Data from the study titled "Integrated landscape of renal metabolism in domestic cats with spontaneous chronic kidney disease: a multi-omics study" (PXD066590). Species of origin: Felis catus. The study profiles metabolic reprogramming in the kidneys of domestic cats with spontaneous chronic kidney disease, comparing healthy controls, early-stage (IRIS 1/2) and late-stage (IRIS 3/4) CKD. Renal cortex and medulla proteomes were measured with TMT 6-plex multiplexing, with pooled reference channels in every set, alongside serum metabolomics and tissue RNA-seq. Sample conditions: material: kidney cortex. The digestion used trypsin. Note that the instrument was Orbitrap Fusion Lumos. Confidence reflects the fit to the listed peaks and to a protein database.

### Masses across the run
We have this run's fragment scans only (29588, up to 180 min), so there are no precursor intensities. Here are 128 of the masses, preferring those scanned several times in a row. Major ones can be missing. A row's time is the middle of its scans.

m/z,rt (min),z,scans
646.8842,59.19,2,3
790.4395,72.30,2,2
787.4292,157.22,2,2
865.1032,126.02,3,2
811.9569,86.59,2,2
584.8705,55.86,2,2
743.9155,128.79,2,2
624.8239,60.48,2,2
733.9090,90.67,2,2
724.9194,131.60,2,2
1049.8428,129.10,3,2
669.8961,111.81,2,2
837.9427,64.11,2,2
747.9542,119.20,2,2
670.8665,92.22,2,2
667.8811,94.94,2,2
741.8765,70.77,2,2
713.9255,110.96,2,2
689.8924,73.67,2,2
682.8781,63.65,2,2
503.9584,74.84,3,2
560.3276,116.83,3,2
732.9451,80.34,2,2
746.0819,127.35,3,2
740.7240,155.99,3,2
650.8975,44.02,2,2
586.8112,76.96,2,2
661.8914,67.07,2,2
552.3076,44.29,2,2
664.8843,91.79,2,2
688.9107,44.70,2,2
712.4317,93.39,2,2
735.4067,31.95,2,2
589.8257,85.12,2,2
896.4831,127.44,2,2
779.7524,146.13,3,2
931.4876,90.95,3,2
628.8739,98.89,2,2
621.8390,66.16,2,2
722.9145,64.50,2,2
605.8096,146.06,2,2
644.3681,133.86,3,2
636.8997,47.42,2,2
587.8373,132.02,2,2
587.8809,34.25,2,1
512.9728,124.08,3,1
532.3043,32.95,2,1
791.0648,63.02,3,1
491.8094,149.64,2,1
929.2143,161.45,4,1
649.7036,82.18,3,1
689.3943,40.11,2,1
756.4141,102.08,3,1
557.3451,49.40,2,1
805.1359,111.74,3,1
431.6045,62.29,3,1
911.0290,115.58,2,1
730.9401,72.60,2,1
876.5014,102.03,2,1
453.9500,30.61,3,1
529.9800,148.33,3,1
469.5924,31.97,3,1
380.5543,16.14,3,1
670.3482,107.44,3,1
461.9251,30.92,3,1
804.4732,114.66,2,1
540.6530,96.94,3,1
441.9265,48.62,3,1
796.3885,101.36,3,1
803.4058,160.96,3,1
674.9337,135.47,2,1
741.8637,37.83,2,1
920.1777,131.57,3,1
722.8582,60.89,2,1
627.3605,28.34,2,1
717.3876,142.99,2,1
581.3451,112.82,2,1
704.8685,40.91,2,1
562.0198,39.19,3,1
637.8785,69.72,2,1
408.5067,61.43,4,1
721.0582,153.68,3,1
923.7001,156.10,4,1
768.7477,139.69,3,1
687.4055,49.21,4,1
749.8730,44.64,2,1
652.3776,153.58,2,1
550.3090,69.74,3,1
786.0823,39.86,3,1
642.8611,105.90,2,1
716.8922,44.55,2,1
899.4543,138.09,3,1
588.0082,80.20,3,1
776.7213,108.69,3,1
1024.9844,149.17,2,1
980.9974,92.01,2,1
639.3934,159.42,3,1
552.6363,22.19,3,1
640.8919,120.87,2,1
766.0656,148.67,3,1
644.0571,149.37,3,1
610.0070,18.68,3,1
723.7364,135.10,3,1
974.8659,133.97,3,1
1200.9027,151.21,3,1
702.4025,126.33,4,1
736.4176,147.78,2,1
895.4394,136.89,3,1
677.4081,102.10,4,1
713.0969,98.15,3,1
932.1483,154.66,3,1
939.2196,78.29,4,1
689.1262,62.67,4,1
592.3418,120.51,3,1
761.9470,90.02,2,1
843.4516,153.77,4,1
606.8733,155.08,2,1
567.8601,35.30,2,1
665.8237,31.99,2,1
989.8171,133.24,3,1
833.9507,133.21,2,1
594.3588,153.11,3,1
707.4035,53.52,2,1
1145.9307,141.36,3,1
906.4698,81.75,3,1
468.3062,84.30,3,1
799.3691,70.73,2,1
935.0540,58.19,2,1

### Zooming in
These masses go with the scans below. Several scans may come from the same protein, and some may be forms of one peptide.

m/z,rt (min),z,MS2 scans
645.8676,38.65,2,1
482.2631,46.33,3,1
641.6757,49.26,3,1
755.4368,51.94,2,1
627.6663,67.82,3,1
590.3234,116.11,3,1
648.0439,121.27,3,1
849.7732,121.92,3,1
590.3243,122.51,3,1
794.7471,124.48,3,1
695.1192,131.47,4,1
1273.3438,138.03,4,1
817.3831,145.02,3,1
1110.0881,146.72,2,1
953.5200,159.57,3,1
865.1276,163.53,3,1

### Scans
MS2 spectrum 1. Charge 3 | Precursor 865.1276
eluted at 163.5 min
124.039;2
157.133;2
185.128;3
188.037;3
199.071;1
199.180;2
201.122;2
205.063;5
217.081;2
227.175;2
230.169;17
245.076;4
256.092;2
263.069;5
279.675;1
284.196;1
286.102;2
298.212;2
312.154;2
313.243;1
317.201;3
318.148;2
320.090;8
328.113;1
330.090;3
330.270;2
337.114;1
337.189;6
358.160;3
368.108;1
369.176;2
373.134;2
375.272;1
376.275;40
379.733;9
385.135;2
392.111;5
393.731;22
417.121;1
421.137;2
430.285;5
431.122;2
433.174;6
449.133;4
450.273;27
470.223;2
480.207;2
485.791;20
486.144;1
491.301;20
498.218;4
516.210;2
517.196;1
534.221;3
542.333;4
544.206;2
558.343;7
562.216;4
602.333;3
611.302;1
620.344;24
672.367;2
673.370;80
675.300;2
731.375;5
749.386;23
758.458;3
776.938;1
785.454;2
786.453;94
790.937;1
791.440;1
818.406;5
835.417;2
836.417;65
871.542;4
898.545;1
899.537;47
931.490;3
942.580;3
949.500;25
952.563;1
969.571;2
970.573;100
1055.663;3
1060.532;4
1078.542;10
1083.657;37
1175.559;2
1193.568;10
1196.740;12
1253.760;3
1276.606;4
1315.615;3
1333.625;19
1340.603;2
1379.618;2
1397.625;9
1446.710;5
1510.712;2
Peptide call: (+229.16)-SLQDIIAILGM(+15.99)DELSEEDK(+229.16), probability 0.99
Identified fragments:
- 157.133: IA-CO internal
- 185.128: IA internal
- 199.071: SE-H2O internal
- 199.180: II-CO internal
- 201.122: LS internal
- 205.063: GM(+15.99) internal
- 217.081: SE internal
- 227.175: II internal
- 230.169: intact tag
- 245.076: DE internal
- 263.069: M(+15.99)D internal
- 284.196: ILG internal
- 298.212: IIA internal
- 317.201: b1
- 318.148: LGM(+15.99) internal
- 320.090: GM(+15.99)D internal
- 358.160: DEL internal
- 376.275: y1
- 392.111: M(+15.99)DE internal
- 430.285: b2
- 433.174: LGM(+15.99)D internal
- 449.133: GM(+15.99)DE internal
- 491.301: y2
- 558.343: b3
- 602.333: y3-H2O
- 620.344: y3
- 673.370: b4
- 731.375: y4-H2O
- 749.386: y4
- 758.458: a5
- 786.453: b5
- 818.406: y5-H2O
- 836.417: y5
- 871.542: a6
- 899.537: b6
- 931.490: y6-H2O
- 942.580: a7
- 949.500: y6
- 952.563: b7-H2O
- 970.573: b7
- 1055.663: a8
- 1060.532: y7-H2O
- 1078.542: y7
- 1083.657: b8
- 1175.559: y8-H2O
- 1193.568: y8
- 1196.740: b9
- 1253.760: b10
- 1276.606: y9-CH4SO
- 1333.625: y10-CH4SO
- 1340.603: y9
- 1379.618: y10-H2O
- 1397.625: y10
- 1446.710: y11-CH4SO
- 1510.712: y11

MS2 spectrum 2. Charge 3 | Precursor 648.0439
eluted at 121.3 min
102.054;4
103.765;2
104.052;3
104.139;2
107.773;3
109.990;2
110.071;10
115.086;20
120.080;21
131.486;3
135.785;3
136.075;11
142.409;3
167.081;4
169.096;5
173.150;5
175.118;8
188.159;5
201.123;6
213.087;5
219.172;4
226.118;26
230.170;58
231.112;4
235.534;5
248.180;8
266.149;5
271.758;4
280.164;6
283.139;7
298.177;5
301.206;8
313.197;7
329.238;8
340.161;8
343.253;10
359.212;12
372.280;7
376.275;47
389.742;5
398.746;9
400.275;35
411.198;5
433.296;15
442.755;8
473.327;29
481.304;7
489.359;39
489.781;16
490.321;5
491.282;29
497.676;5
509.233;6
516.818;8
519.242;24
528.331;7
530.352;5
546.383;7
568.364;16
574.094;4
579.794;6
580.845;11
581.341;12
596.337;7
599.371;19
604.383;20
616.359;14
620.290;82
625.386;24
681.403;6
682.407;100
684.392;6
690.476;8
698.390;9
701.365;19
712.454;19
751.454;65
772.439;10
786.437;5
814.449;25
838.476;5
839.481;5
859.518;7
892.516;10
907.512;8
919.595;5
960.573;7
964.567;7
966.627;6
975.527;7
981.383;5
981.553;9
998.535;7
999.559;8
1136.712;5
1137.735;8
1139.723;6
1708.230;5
Peptide call: (+229.16)-AVPAGGPQANVFDLK(+229.16), probability 0.99
Identified fragments:
- 120.080: immonium F
- 226.118: PAG internal
- 230.170: intact tag
- 283.139: GPQ internal
- 301.206: b1
- 340.161: GGPQ internal
- 372.280: a2
- 376.275: y1
- 400.275: b2
- 411.198: PQAN internal
- 489.359: y2
- 568.364: b4
- 604.383: y3
- 625.386: b5
- 682.407: b6
- 751.454: y4
- 907.512: b8
- 964.567: y6

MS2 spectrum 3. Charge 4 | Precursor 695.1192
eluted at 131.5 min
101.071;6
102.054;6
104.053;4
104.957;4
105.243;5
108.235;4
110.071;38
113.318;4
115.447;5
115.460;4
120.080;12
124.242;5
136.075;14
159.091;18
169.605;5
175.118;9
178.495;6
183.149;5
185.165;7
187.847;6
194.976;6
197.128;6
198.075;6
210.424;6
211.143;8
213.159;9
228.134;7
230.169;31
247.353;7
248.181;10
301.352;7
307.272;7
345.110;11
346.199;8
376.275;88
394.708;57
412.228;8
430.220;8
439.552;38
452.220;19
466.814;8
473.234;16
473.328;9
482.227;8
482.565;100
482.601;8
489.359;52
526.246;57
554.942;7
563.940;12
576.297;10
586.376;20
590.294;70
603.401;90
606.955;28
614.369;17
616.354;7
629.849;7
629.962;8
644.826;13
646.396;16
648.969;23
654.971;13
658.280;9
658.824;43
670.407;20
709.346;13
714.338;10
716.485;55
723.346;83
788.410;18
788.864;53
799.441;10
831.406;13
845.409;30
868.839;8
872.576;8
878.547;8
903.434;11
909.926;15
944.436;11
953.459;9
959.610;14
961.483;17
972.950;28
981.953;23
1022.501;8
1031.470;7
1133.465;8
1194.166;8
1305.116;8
Peptide call: (+229.16)-TREGN(+0.98)DLYHEMIESGVINLK(+229.16), probability 0.98
Identified fragments:
- 102.054: immonium E
- 104.053: immonium M
- 110.071: immonium H
- 136.075: immonium Y
- 185.165: VI-CO internal
- 213.159: VI internal
- 228.134: IN internal
- 230.169: intact tag
- 376.275: y1
- 394.708: b5²⁺
- 439.552: b9³⁺
- 452.220: b6²⁺
- 482.565: b10³⁺
- 489.359: y2
- 526.246: b11³⁺
- 563.940: b12³⁺
- 586.376: y3-NH3
- 590.294: b8²⁺
- 603.401: y3
- 606.955: b13³⁺
- 616.354: b3
- 654.971: b15³⁺
- 658.824: b9²⁺
- 714.338: b10-H2O²⁺
- 716.485: y4
- 723.346: b10²⁺
- 788.410: b5
- 788.864: b11²⁺
- 845.409: b12²⁺
- 872.576: y6
- 903.434: b6
- 909.926: b13²⁺
- 944.436: b14-H2O²⁺
- 959.610: y7
- 972.950: b15-H2O²⁺
- 981.953: b15²⁺

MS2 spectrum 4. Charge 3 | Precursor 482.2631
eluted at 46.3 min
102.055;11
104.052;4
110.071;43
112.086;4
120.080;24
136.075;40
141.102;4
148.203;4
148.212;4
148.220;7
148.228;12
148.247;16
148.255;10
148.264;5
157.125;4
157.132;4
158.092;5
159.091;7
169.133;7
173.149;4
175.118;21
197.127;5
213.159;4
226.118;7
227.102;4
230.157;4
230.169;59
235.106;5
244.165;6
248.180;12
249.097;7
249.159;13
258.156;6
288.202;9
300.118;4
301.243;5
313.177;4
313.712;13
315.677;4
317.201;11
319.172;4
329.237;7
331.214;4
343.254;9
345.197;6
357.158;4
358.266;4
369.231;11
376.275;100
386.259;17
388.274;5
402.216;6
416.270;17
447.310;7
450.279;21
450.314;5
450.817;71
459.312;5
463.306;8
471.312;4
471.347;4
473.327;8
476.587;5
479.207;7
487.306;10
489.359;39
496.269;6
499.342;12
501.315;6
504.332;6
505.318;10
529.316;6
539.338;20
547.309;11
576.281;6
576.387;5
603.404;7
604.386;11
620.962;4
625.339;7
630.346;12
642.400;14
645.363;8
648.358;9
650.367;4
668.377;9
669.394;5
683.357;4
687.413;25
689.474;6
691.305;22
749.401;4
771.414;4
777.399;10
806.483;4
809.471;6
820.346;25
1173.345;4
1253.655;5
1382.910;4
Peptide call: (+229.16)-SVMTEEYK(+229.16), probability 0.99
Identified fragments:
- 102.055: immonium E
- 104.052: immonium M
- 136.075: immonium Y
- 230.169: intact tag
- 317.201: b1
- 358.266: y1-H2O
- 376.275: y1
- 388.274: a2
- 416.270: b2
- 476.587: p-NH3³⁺
- 539.338: y2
- 547.309: b3
- 630.346: b4-H2O
- 648.358: b4
- 650.367: y3-H2O
- 668.377: y3
- 749.401: a5
- 777.399: b5

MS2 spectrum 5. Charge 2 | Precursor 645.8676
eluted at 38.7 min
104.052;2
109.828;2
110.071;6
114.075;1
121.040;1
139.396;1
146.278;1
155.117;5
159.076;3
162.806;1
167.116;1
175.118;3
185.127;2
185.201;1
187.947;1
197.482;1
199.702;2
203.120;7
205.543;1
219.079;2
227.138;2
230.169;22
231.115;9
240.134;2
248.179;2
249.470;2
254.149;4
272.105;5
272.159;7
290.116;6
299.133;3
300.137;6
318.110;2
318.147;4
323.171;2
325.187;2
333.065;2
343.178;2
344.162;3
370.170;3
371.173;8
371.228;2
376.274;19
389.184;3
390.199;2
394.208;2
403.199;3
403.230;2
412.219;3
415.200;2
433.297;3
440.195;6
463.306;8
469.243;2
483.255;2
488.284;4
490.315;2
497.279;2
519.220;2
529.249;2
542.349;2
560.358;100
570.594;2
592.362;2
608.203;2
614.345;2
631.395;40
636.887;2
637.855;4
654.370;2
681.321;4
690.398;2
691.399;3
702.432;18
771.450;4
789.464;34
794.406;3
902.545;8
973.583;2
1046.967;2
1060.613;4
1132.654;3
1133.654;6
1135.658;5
Peptide call: VMSALSAAPSK(+229.16), probability 0.99
Identified fragments:
- 104.052: immonium M
- 159.076: SA internal
- 185.127: AL internal
- 203.120: a2
- 219.079: MS internal
- 230.169: intact tag
- 231.115: b2
- 240.134: AAP internal
- 254.149: SAL-H2O internal
- 272.105: MSA-H2O internal
- 272.159: SAL internal
- 290.116: MSA internal
- 300.137: b3-H2O
- 318.147: b3
- 371.173: b4-H2O
- 376.274: y1
- 389.184: b4
- 403.199: MSAL internal
- 463.306: y2
- 542.349: y3-H2O
- 560.358: y3
- 631.395: y4
- 702.432: y5
- 771.450: y6-H2O
- 789.464: y6
- 902.545: y7
- 973.583: y8
- 1060.613: y9

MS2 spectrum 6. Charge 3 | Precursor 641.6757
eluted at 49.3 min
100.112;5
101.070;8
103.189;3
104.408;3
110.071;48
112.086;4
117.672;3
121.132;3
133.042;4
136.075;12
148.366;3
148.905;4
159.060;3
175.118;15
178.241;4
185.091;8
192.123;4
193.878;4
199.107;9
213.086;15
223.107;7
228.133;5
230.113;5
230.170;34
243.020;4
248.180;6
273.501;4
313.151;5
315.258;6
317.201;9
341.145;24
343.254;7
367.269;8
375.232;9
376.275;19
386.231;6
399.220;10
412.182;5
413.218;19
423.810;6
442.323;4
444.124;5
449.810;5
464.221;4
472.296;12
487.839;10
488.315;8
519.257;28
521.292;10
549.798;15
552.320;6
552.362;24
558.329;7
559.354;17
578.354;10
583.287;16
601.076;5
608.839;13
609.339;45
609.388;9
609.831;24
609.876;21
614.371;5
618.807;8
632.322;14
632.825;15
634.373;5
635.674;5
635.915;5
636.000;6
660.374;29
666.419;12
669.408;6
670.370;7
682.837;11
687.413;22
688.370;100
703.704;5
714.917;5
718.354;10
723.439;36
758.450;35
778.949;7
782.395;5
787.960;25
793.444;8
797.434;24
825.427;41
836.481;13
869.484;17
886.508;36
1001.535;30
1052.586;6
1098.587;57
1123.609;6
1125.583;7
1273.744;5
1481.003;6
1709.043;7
Peptide call: (+229.16)-LESEHPDQAQAILSR, probability 0.99
Identified fragments:
- 101.070: immonium Q
- 110.071: immonium H
- 112.086: immonium R-NH3
- 175.118: y1
- 185.091: PD-CO internal
- 213.086: PD internal
- 230.170: intact tag
- 315.258: a1
- 341.145: PDQ internal
- 343.254: b1
- 375.232: y3
- 412.182: PDQA internal
- 413.218: b5²⁺
- 472.296: b2
- 488.315: y4
- 519.257: b7²⁺
- 549.798: y10²⁺
- 559.354: y5
- 583.287: b8²⁺
- 618.807: b9²⁺
- 635.674: p-H2O³⁺
- 636.000: p-NH3³⁺
- 660.374: a4
- 669.408: y6-H2O
- 682.837: b10²⁺
- 687.413: y6
- 688.370: b4
- 718.354: b11²⁺
- 758.450: y7
- 797.434: a5
- 825.427: b5
- 869.484: y8-NH3
- 886.508: y8
- 1001.535: y9
- 1098.587: y10

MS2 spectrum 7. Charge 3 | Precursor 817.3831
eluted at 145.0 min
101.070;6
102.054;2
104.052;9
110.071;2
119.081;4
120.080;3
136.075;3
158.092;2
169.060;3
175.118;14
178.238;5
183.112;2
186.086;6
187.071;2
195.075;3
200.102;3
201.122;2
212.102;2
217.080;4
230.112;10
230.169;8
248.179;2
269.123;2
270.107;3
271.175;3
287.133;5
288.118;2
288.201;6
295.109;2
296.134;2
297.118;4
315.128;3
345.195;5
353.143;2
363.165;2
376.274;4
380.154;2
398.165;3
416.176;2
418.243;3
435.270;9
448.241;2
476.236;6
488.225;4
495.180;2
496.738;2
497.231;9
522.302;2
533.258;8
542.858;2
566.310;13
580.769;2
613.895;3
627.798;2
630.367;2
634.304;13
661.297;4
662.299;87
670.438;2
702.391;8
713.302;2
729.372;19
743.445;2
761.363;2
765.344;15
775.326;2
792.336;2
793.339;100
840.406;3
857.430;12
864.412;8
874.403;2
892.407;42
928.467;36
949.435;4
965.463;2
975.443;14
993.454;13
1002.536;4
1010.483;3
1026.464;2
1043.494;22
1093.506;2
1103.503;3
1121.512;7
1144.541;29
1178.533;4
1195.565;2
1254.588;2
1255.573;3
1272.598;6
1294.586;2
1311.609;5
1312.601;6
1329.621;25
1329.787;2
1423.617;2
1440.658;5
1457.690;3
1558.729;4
Peptide call: (+229.16)-DMGEMVTQGQTDAQYMFLR, probability 0.99
Identified fragments:
- 101.070: immonium Q
- 102.054: immonium E
- 104.052: immonium M
- 120.080: immonium F
- 136.075: immonium Y
- 158.092: y1-NH3
- 169.060: GE-H2O internal
- 175.118: y1
- 183.112: VT-H2O internal
- 186.086: QG internal
- 187.071: GE internal
- 200.102: AQ internal
- 201.122: VT internal
- 212.102: TQ-H2O internal
- 217.080: TD internal
- 230.112: TQ internal
- 230.169: intact tag
- 269.123: TQG-H2O internal
- 270.107: TDA-H2O internal
- 271.175: y2-NH3
- 287.133: TQG internal
- 288.118: TDA internal
- 288.201: y2
- 295.109: YM internal
- 315.128: DAQ internal
- 345.195: b1
- 363.165: AQY internal
- 416.176: QTDA internal
- 418.243: y3-NH3
- 435.270: y3
- 448.241: a2
- 476.236: b2
- 533.258: b3
- 566.310: y4
- 627.798: y10-H2O²⁺
- 634.304: a4
- 662.299: b4
- 729.372: y5
- 765.344: a5
- 775.326: b5-H2O
- 793.339: b5
- 840.406: y6-NH3
- 857.430: y6
- 864.412: a6
- 874.403: b6-H2O
- 892.407: b6
- 928.467: y7
- 965.463: a7
- 975.443: b7-H2O
- 993.454: b7
- 1026.464: y8-NH3
- 1043.494: y8
- 1103.503: b8-H2O
- 1121.512: b8
- 1144.541: y9
- 1178.533: b9
- 1254.588: y10-H2O
- 1255.573: y10-NH3
- 1272.598: y10
- 1311.609: y11-H2O
- 1312.601: y11-NH3
- 1329.621: y11
- 1440.658: y12-NH3
- 1457.690: y12
- 1558.729: y13

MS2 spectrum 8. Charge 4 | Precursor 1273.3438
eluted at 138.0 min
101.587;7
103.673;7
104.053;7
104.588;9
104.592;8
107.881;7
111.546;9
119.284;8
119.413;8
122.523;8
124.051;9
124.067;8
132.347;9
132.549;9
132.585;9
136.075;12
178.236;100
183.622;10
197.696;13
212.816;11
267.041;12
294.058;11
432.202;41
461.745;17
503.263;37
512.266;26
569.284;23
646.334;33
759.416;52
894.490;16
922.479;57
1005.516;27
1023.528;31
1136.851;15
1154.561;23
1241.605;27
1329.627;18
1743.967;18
Peptide call: unassigned

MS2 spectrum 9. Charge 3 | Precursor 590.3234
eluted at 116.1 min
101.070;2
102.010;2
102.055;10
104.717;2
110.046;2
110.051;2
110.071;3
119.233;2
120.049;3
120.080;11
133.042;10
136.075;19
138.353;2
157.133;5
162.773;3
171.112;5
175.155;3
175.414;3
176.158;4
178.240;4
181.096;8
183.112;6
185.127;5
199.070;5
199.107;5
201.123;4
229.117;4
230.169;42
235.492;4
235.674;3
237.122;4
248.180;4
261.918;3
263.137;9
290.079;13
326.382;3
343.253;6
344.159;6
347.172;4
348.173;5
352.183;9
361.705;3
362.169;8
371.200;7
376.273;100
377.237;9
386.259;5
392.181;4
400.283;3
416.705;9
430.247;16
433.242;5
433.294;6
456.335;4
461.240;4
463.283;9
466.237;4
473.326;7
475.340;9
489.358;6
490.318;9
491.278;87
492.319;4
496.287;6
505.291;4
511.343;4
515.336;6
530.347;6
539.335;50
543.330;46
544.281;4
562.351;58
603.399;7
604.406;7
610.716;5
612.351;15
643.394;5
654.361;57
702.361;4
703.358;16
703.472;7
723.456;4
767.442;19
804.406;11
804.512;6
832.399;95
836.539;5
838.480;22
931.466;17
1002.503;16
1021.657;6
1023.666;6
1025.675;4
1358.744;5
Peptide call: (+229.16)-EAIC(+57.02)EVALDYK(+229.16), probability 0.99
Identified fragments:
- 102.055: immonium E
- 133.042: immonium C(cam)
- 136.075: immonium Y
- 157.133: AI-CO internal
- 171.112: VA internal
- 185.127: AI internal
- 201.123: EV-CO internal
- 229.117: EV internal
- 230.169: intact tag
- 290.079: C(+57.02)E internal
- 376.273: y1
- 392.181: LDY internal
- 430.247: b2
- 515.336: a3
- 539.335: y2
- 543.330: b3
- 654.361: y3
- 703.358: b4
- 767.442: y4
- 804.406: a5
- 832.399: b5
- 838.480: y5
- 931.466: b6
- 1002.503: b7

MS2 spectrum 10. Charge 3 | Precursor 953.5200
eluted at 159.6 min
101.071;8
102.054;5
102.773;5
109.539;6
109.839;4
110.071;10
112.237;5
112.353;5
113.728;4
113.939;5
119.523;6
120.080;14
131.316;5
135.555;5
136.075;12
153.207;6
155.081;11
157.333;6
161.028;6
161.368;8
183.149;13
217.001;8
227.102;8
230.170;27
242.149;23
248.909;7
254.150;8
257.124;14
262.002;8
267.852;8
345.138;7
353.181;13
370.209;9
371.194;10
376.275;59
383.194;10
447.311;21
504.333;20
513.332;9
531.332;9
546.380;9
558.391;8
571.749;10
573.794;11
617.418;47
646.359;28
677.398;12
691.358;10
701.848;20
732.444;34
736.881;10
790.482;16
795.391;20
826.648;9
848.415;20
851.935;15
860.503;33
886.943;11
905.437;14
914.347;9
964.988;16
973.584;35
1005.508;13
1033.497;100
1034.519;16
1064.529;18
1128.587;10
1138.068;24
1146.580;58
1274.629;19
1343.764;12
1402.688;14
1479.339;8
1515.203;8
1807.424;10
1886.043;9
Peptide call: (+229.16)-STLDSDGQIQQLQEILQDLQK(+229.16), probability 0.99
Identified fragments:
- 101.071: immonium Q
- 102.054: immonium E
- 230.170: intact tag
- 242.149: QI internal
- 257.124: QQ internal
- 353.181: LQE-H2O internal
- 370.209: QIQ internal
- 371.194: LQE internal
- 376.275: y1
- 504.333: y2
- 531.332: b3
- 617.418: y3
- 646.359: b4
- 732.444: y4
- 848.415: b6
- 860.503: y5
- 905.437: b7
- 973.584: y6
- 1005.508: a8
- 1033.497: b8
- 1146.580: b9
- 1274.629: b10
- 1343.764: y9
- 1402.688: b11

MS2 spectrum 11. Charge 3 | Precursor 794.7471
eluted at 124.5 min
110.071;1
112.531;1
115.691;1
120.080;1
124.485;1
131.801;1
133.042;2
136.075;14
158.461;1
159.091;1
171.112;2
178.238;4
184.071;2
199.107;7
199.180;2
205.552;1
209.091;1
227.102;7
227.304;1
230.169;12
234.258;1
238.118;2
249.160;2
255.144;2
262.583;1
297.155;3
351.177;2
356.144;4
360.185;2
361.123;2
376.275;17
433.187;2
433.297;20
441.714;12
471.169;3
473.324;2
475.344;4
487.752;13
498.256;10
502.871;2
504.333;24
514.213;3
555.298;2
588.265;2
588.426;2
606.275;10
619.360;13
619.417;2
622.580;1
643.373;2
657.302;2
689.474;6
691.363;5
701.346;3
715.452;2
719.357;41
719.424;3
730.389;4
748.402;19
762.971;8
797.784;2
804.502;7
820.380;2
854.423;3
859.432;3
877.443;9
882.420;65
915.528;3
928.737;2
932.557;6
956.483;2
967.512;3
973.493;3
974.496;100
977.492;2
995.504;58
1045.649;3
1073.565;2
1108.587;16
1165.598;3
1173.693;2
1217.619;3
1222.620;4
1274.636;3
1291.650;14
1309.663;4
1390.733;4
Peptide call: (+229.16)-EC(+57.02)SIYLIGGSVPEEDAGK(+229.16), probability 0.99
Identified fragments:
- 133.042: immonium C(cam)
- 136.075: immonium Y
- 171.112: IG internal
- 199.107: PE-CO internal
- 209.091: PE-H2O internal
- 227.102: PE internal
- 230.169: intact tag
- 356.144: PEE internal
- 376.275: y1
- 433.297: y2
- 471.169: PEED internal
- 487.752: y7²⁺
- 504.333: y3
- 588.265: b3-H2O
- 606.275: b3
- 619.360: y4
- 691.363: a4
- 701.346: b4-H2O
- 719.357: b4
- 730.389: y5-H2O
- 748.402: y5
- 854.423: a5
- 859.432: y6-H2O
- 877.443: y6
- 882.420: b5
- 956.483: y7-H2O
- 967.512: a6
- 974.496: y7
- 977.492: b6-H2O
- 995.504: b6
- 1073.565: y8
- 1108.587: b7
- 1217.619: y10
- 1222.620: b9
- 1274.636: y11
- 1291.650: b10-H2O
- 1309.663: b10

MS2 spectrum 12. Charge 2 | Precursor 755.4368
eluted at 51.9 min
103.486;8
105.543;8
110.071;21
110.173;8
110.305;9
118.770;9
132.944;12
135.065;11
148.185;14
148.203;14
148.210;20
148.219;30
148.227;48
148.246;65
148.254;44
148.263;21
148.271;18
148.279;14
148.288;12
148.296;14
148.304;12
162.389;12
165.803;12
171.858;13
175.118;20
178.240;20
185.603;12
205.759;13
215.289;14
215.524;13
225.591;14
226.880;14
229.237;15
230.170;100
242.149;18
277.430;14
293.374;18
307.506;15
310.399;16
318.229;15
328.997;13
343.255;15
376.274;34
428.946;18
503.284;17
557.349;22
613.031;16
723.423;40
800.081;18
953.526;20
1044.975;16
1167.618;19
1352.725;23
Peptide call: (+229.16)-LVDQTGQYK(+229.16), probability 0.85 or something unlisted, probability 0.15
Identified fragments:
- 230.170: intact tag
- 343.255: b1
- 376.274: y1
- 557.349: b3
- 953.526: y6
- 1167.618: y8

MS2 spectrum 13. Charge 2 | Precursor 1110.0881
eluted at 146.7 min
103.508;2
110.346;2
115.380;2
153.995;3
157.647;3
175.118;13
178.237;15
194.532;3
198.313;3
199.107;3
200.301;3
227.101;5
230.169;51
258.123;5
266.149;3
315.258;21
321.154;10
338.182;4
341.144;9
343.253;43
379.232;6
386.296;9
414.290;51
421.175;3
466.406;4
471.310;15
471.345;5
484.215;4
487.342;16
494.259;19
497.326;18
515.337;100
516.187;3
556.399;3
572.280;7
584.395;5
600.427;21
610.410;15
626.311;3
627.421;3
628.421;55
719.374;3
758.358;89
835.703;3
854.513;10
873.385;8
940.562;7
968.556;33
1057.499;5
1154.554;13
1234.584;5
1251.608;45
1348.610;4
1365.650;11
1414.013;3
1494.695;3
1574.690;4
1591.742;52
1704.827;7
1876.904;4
Peptide call: (+229.16)-LATLPENPPAIDWAYYR, probability 0.99
Identified fragments:
- 175.118: y1
- 199.107: PE-CO internal
- 227.101: PE internal
- 230.169: intact tag
- 258.123: WA internal
- 266.149: PPA internal
- 315.258: a1
- 321.154: y2-NH3
- 338.182: y2
- 341.144: PEN internal
- 343.253: b1
- 379.232: PPAI internal
- 386.296: a2
- 414.290: b2
- 484.215: y3-NH3
- 487.342: a3
- 494.259: PPAID internal
- 497.326: b3-H2O
- 515.337: b3
- 572.280: y4
- 600.427: a4
- 610.410: b4-H2O
- 626.311: y10²⁺
- 628.421: b4
- 758.358: y5
- 854.513: b6
- 873.385: y6
- 940.562: a7
- 968.556: b7
- 1057.499: y8
- 1154.554: y9
- 1234.584: y10-NH3
- 1251.608: y10
- 1365.650: y11
- 1494.695: y12
- 1591.742: y13
- 1704.827: y14
- 1876.904: y16

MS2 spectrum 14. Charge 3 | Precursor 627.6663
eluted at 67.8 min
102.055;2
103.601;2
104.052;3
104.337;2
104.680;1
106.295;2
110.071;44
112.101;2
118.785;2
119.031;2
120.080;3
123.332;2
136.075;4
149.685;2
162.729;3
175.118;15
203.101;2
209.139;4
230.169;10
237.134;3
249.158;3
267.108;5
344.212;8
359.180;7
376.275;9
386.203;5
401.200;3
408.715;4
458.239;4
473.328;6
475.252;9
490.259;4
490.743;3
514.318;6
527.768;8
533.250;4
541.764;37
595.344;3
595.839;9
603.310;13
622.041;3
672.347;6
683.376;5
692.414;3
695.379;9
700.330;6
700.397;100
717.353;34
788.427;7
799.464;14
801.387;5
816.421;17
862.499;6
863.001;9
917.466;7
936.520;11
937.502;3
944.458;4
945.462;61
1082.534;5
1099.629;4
Peptide call: (+229.16)-NMQNVEHVPLSLDR, probability 0.99
Identified fragments:
- 102.055: immonium E
- 104.052: immonium M
- 110.071: immonium H
- 175.118: y1
- 209.139: HV-CO internal
- 230.169: intact tag
- 237.134: HV internal
- 267.108: EH internal
- 344.212: b1
- 386.203: y3-NH3
- 475.252: b2
- 490.259: y4
- 533.250: b7-NH3²⁺
- 541.764: b7²⁺
- 603.310: b3
- 683.376: y6-NH3
- 700.330: b4-NH3
- 700.397: y6
- 717.353: b4
- 788.427: a5
- 799.464: y7
- 816.421: b5
- 917.466: a6
- 936.520: y8
- 945.462: b6

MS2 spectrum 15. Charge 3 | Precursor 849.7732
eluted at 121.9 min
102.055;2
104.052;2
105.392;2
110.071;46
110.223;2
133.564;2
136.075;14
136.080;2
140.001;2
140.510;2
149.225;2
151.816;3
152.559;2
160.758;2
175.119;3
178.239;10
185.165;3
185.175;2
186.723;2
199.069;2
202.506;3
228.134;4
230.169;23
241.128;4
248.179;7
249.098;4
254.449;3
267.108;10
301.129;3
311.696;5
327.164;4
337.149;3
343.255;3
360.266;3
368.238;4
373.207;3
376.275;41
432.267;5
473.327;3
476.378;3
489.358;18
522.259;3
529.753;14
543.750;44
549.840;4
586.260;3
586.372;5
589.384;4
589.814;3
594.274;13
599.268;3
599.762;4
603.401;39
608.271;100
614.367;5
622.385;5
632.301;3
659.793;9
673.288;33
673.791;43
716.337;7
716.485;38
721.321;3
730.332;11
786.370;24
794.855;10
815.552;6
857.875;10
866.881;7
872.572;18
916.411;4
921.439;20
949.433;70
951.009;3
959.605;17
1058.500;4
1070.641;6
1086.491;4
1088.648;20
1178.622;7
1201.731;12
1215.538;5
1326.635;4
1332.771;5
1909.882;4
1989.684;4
Compared with scan 3, this peptide measures about 230.15 Da lighter. Recurring here: that scan's y1, y2, y3, y4, y6 and y7. Moved by the same mass, divided by the ion's charge: scan 3's b6 to 673.288, b6²⁺ to 337.149, b9²⁺ to 543.750, b10²⁺ to 608.271, b11²⁺ to 673.791.
Peptide call: TREGNDLYHEMIESGVINLK(+229.16), probability 0.99
Identified fragments:
- 102.055: immonium E
- 104.052: immonium M
- 110.071: immonium H
- 136.075: immonium Y
- 228.134: IN internal
- 230.169: intact tag
- 241.128: b2-NH3
- 249.098: HE-H2O internal
- 267.108: HE internal
- 301.129: YH internal
- 337.149: b6²⁺
- 376.275: y1
- 489.358: y2
- 543.750: b9²⁺
- 586.372: y3-NH3
- 599.268: b10-H2O²⁺
- 599.762: b10-NH3²⁺
- 603.401: y3
- 608.271: b10²⁺
- 673.288: b6
- 673.791: b11²⁺
- 716.485: y4
- 721.321: b12-H2O²⁺
- 730.332: b12²⁺
- 786.370: b7
- 794.855: b13²⁺
- 815.552: y5
- 857.875: b15-H2O²⁺
- 866.881: b15²⁺
- 872.572: y6
- 916.411: b16²⁺
- 921.439: a8
- 949.433: b8
- 959.605: y7
- 1058.500: a9
- 1070.641: y8-H2O
- 1086.491: b9
- 1088.648: y8
- 1201.731: y9
- 1215.538: b10
- 1332.771: y10

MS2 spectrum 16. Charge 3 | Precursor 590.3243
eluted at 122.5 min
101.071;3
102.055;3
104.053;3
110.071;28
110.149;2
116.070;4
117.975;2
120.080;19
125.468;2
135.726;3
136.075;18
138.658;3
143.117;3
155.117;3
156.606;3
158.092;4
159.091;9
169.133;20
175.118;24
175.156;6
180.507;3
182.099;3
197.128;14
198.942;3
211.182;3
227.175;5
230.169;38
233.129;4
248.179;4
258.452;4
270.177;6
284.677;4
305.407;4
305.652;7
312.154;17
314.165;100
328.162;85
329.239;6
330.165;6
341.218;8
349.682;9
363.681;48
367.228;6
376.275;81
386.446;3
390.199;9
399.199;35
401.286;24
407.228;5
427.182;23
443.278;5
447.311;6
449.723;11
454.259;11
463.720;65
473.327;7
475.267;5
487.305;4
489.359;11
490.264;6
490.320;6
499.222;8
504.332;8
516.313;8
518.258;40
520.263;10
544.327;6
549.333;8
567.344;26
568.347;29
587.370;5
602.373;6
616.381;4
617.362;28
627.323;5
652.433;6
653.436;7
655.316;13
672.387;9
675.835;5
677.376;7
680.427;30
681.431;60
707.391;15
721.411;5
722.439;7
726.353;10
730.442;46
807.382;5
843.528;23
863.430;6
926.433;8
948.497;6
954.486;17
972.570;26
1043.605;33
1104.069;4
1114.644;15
Peptide call: (+229.16)-C(+57.02)QHAAEIITDLLR, probability 0.99
Identified fragments:
- 101.071: immonium Q
- 102.055: immonium E
- 110.071: immonium H
- 158.092: y1-NH3
- 175.118: y1
- 227.175: II internal
- 230.169: intact tag
- 312.154: ITD-H2O internal
- 328.162: b3²⁺
- 330.165: ITD internal
- 363.681: b4²⁺
- 390.199: b1
- 399.199: b5²⁺
- 401.286: y3
- 463.720: b6²⁺
- 490.264: a2
- 516.313: y4
- 518.258: b2
- 520.263: b7²⁺
- 617.362: y5
- 627.323: b9²⁺
- 655.316: b3
- 675.835: b10-H2O²⁺
- 726.353: b4
- 730.442: y6
- 843.528: y7
- 926.433: b6
- 972.570: y8
- 1043.605: y9
- 1114.644: y10

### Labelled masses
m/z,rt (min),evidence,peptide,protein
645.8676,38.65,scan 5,VMSALSAAPSK(+229.16),MICOS complex subunit MIC13 (A0ABI7ZTI4)
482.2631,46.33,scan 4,(+229.16)-SVMTEEYK(+229.16),FUBP1
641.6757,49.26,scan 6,(+229.16)-LESEHPDQAQAILSR,SPTBN1
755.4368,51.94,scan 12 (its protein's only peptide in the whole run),(+229.16)-LVDQTGQYK(+229.16),SLC16A7 (rests on one peptide)
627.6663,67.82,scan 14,(+229.16)-NMQNVEHVPLSLDR,PSMB1
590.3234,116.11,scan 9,(+229.16)-EAIC(+57.02)EVALDYK(+229.16),SPTBN1
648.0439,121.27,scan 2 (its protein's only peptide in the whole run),(+229.16)-AVPAGGPQANVFDLK(+229.16),SLC22A18 (rests on one peptide)
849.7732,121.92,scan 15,TREGNDLYHEMIESGVINLK(+229.16),ATP5F1B
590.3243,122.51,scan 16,(+229.16)-C(+57.02)QHAAEIITDLLR,FUBP1
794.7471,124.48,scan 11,(+229.16)-EC(+57.02)SIYLIGGSVPEEDAGK(+229.16),NIT2
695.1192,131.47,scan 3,(+229.16)-TREGN(+0.98)DLYHEMIESGVINLK(+229.16),ATP5F1B
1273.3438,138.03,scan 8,not assigned,-
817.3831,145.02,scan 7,(+229.16)-DMGEMVTQGQTDAQYMFLR,SPTBN1
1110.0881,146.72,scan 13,(+229.16)-LATLPENPPAIDWAYYR,ATP5PD
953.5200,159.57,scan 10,(+229.16)-STLDSDGQIQQLQEILQDLQK(+229.16),RAI14
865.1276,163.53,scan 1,(+229.16)-SLQDIIAILGM(+15.99)DELSEEDK(+229.16),ATP5F1B

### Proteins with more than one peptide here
- Scans 1, 3 and 15: 2 peptides of ATP synthase subunit beta (ATP5F1B, A0ABI7XJT4). These scans cover residues 240-259 and 433-451 of its 528 residues.
- Scans 4 and 16: 2 peptides of K Homology domain-containing protein (FUBP1, A0ABI7XH13). These scans cover residues 119-126 and 352-364 of its 664 residues.
- Scans 6, 7 and 9: 3 peptides of Spectrin beta chain (SPTBN1, A0ABI7VRP5). These scans cover residues 1009-1023, 1110-1128 and 2246-2256 of its 2351 residues.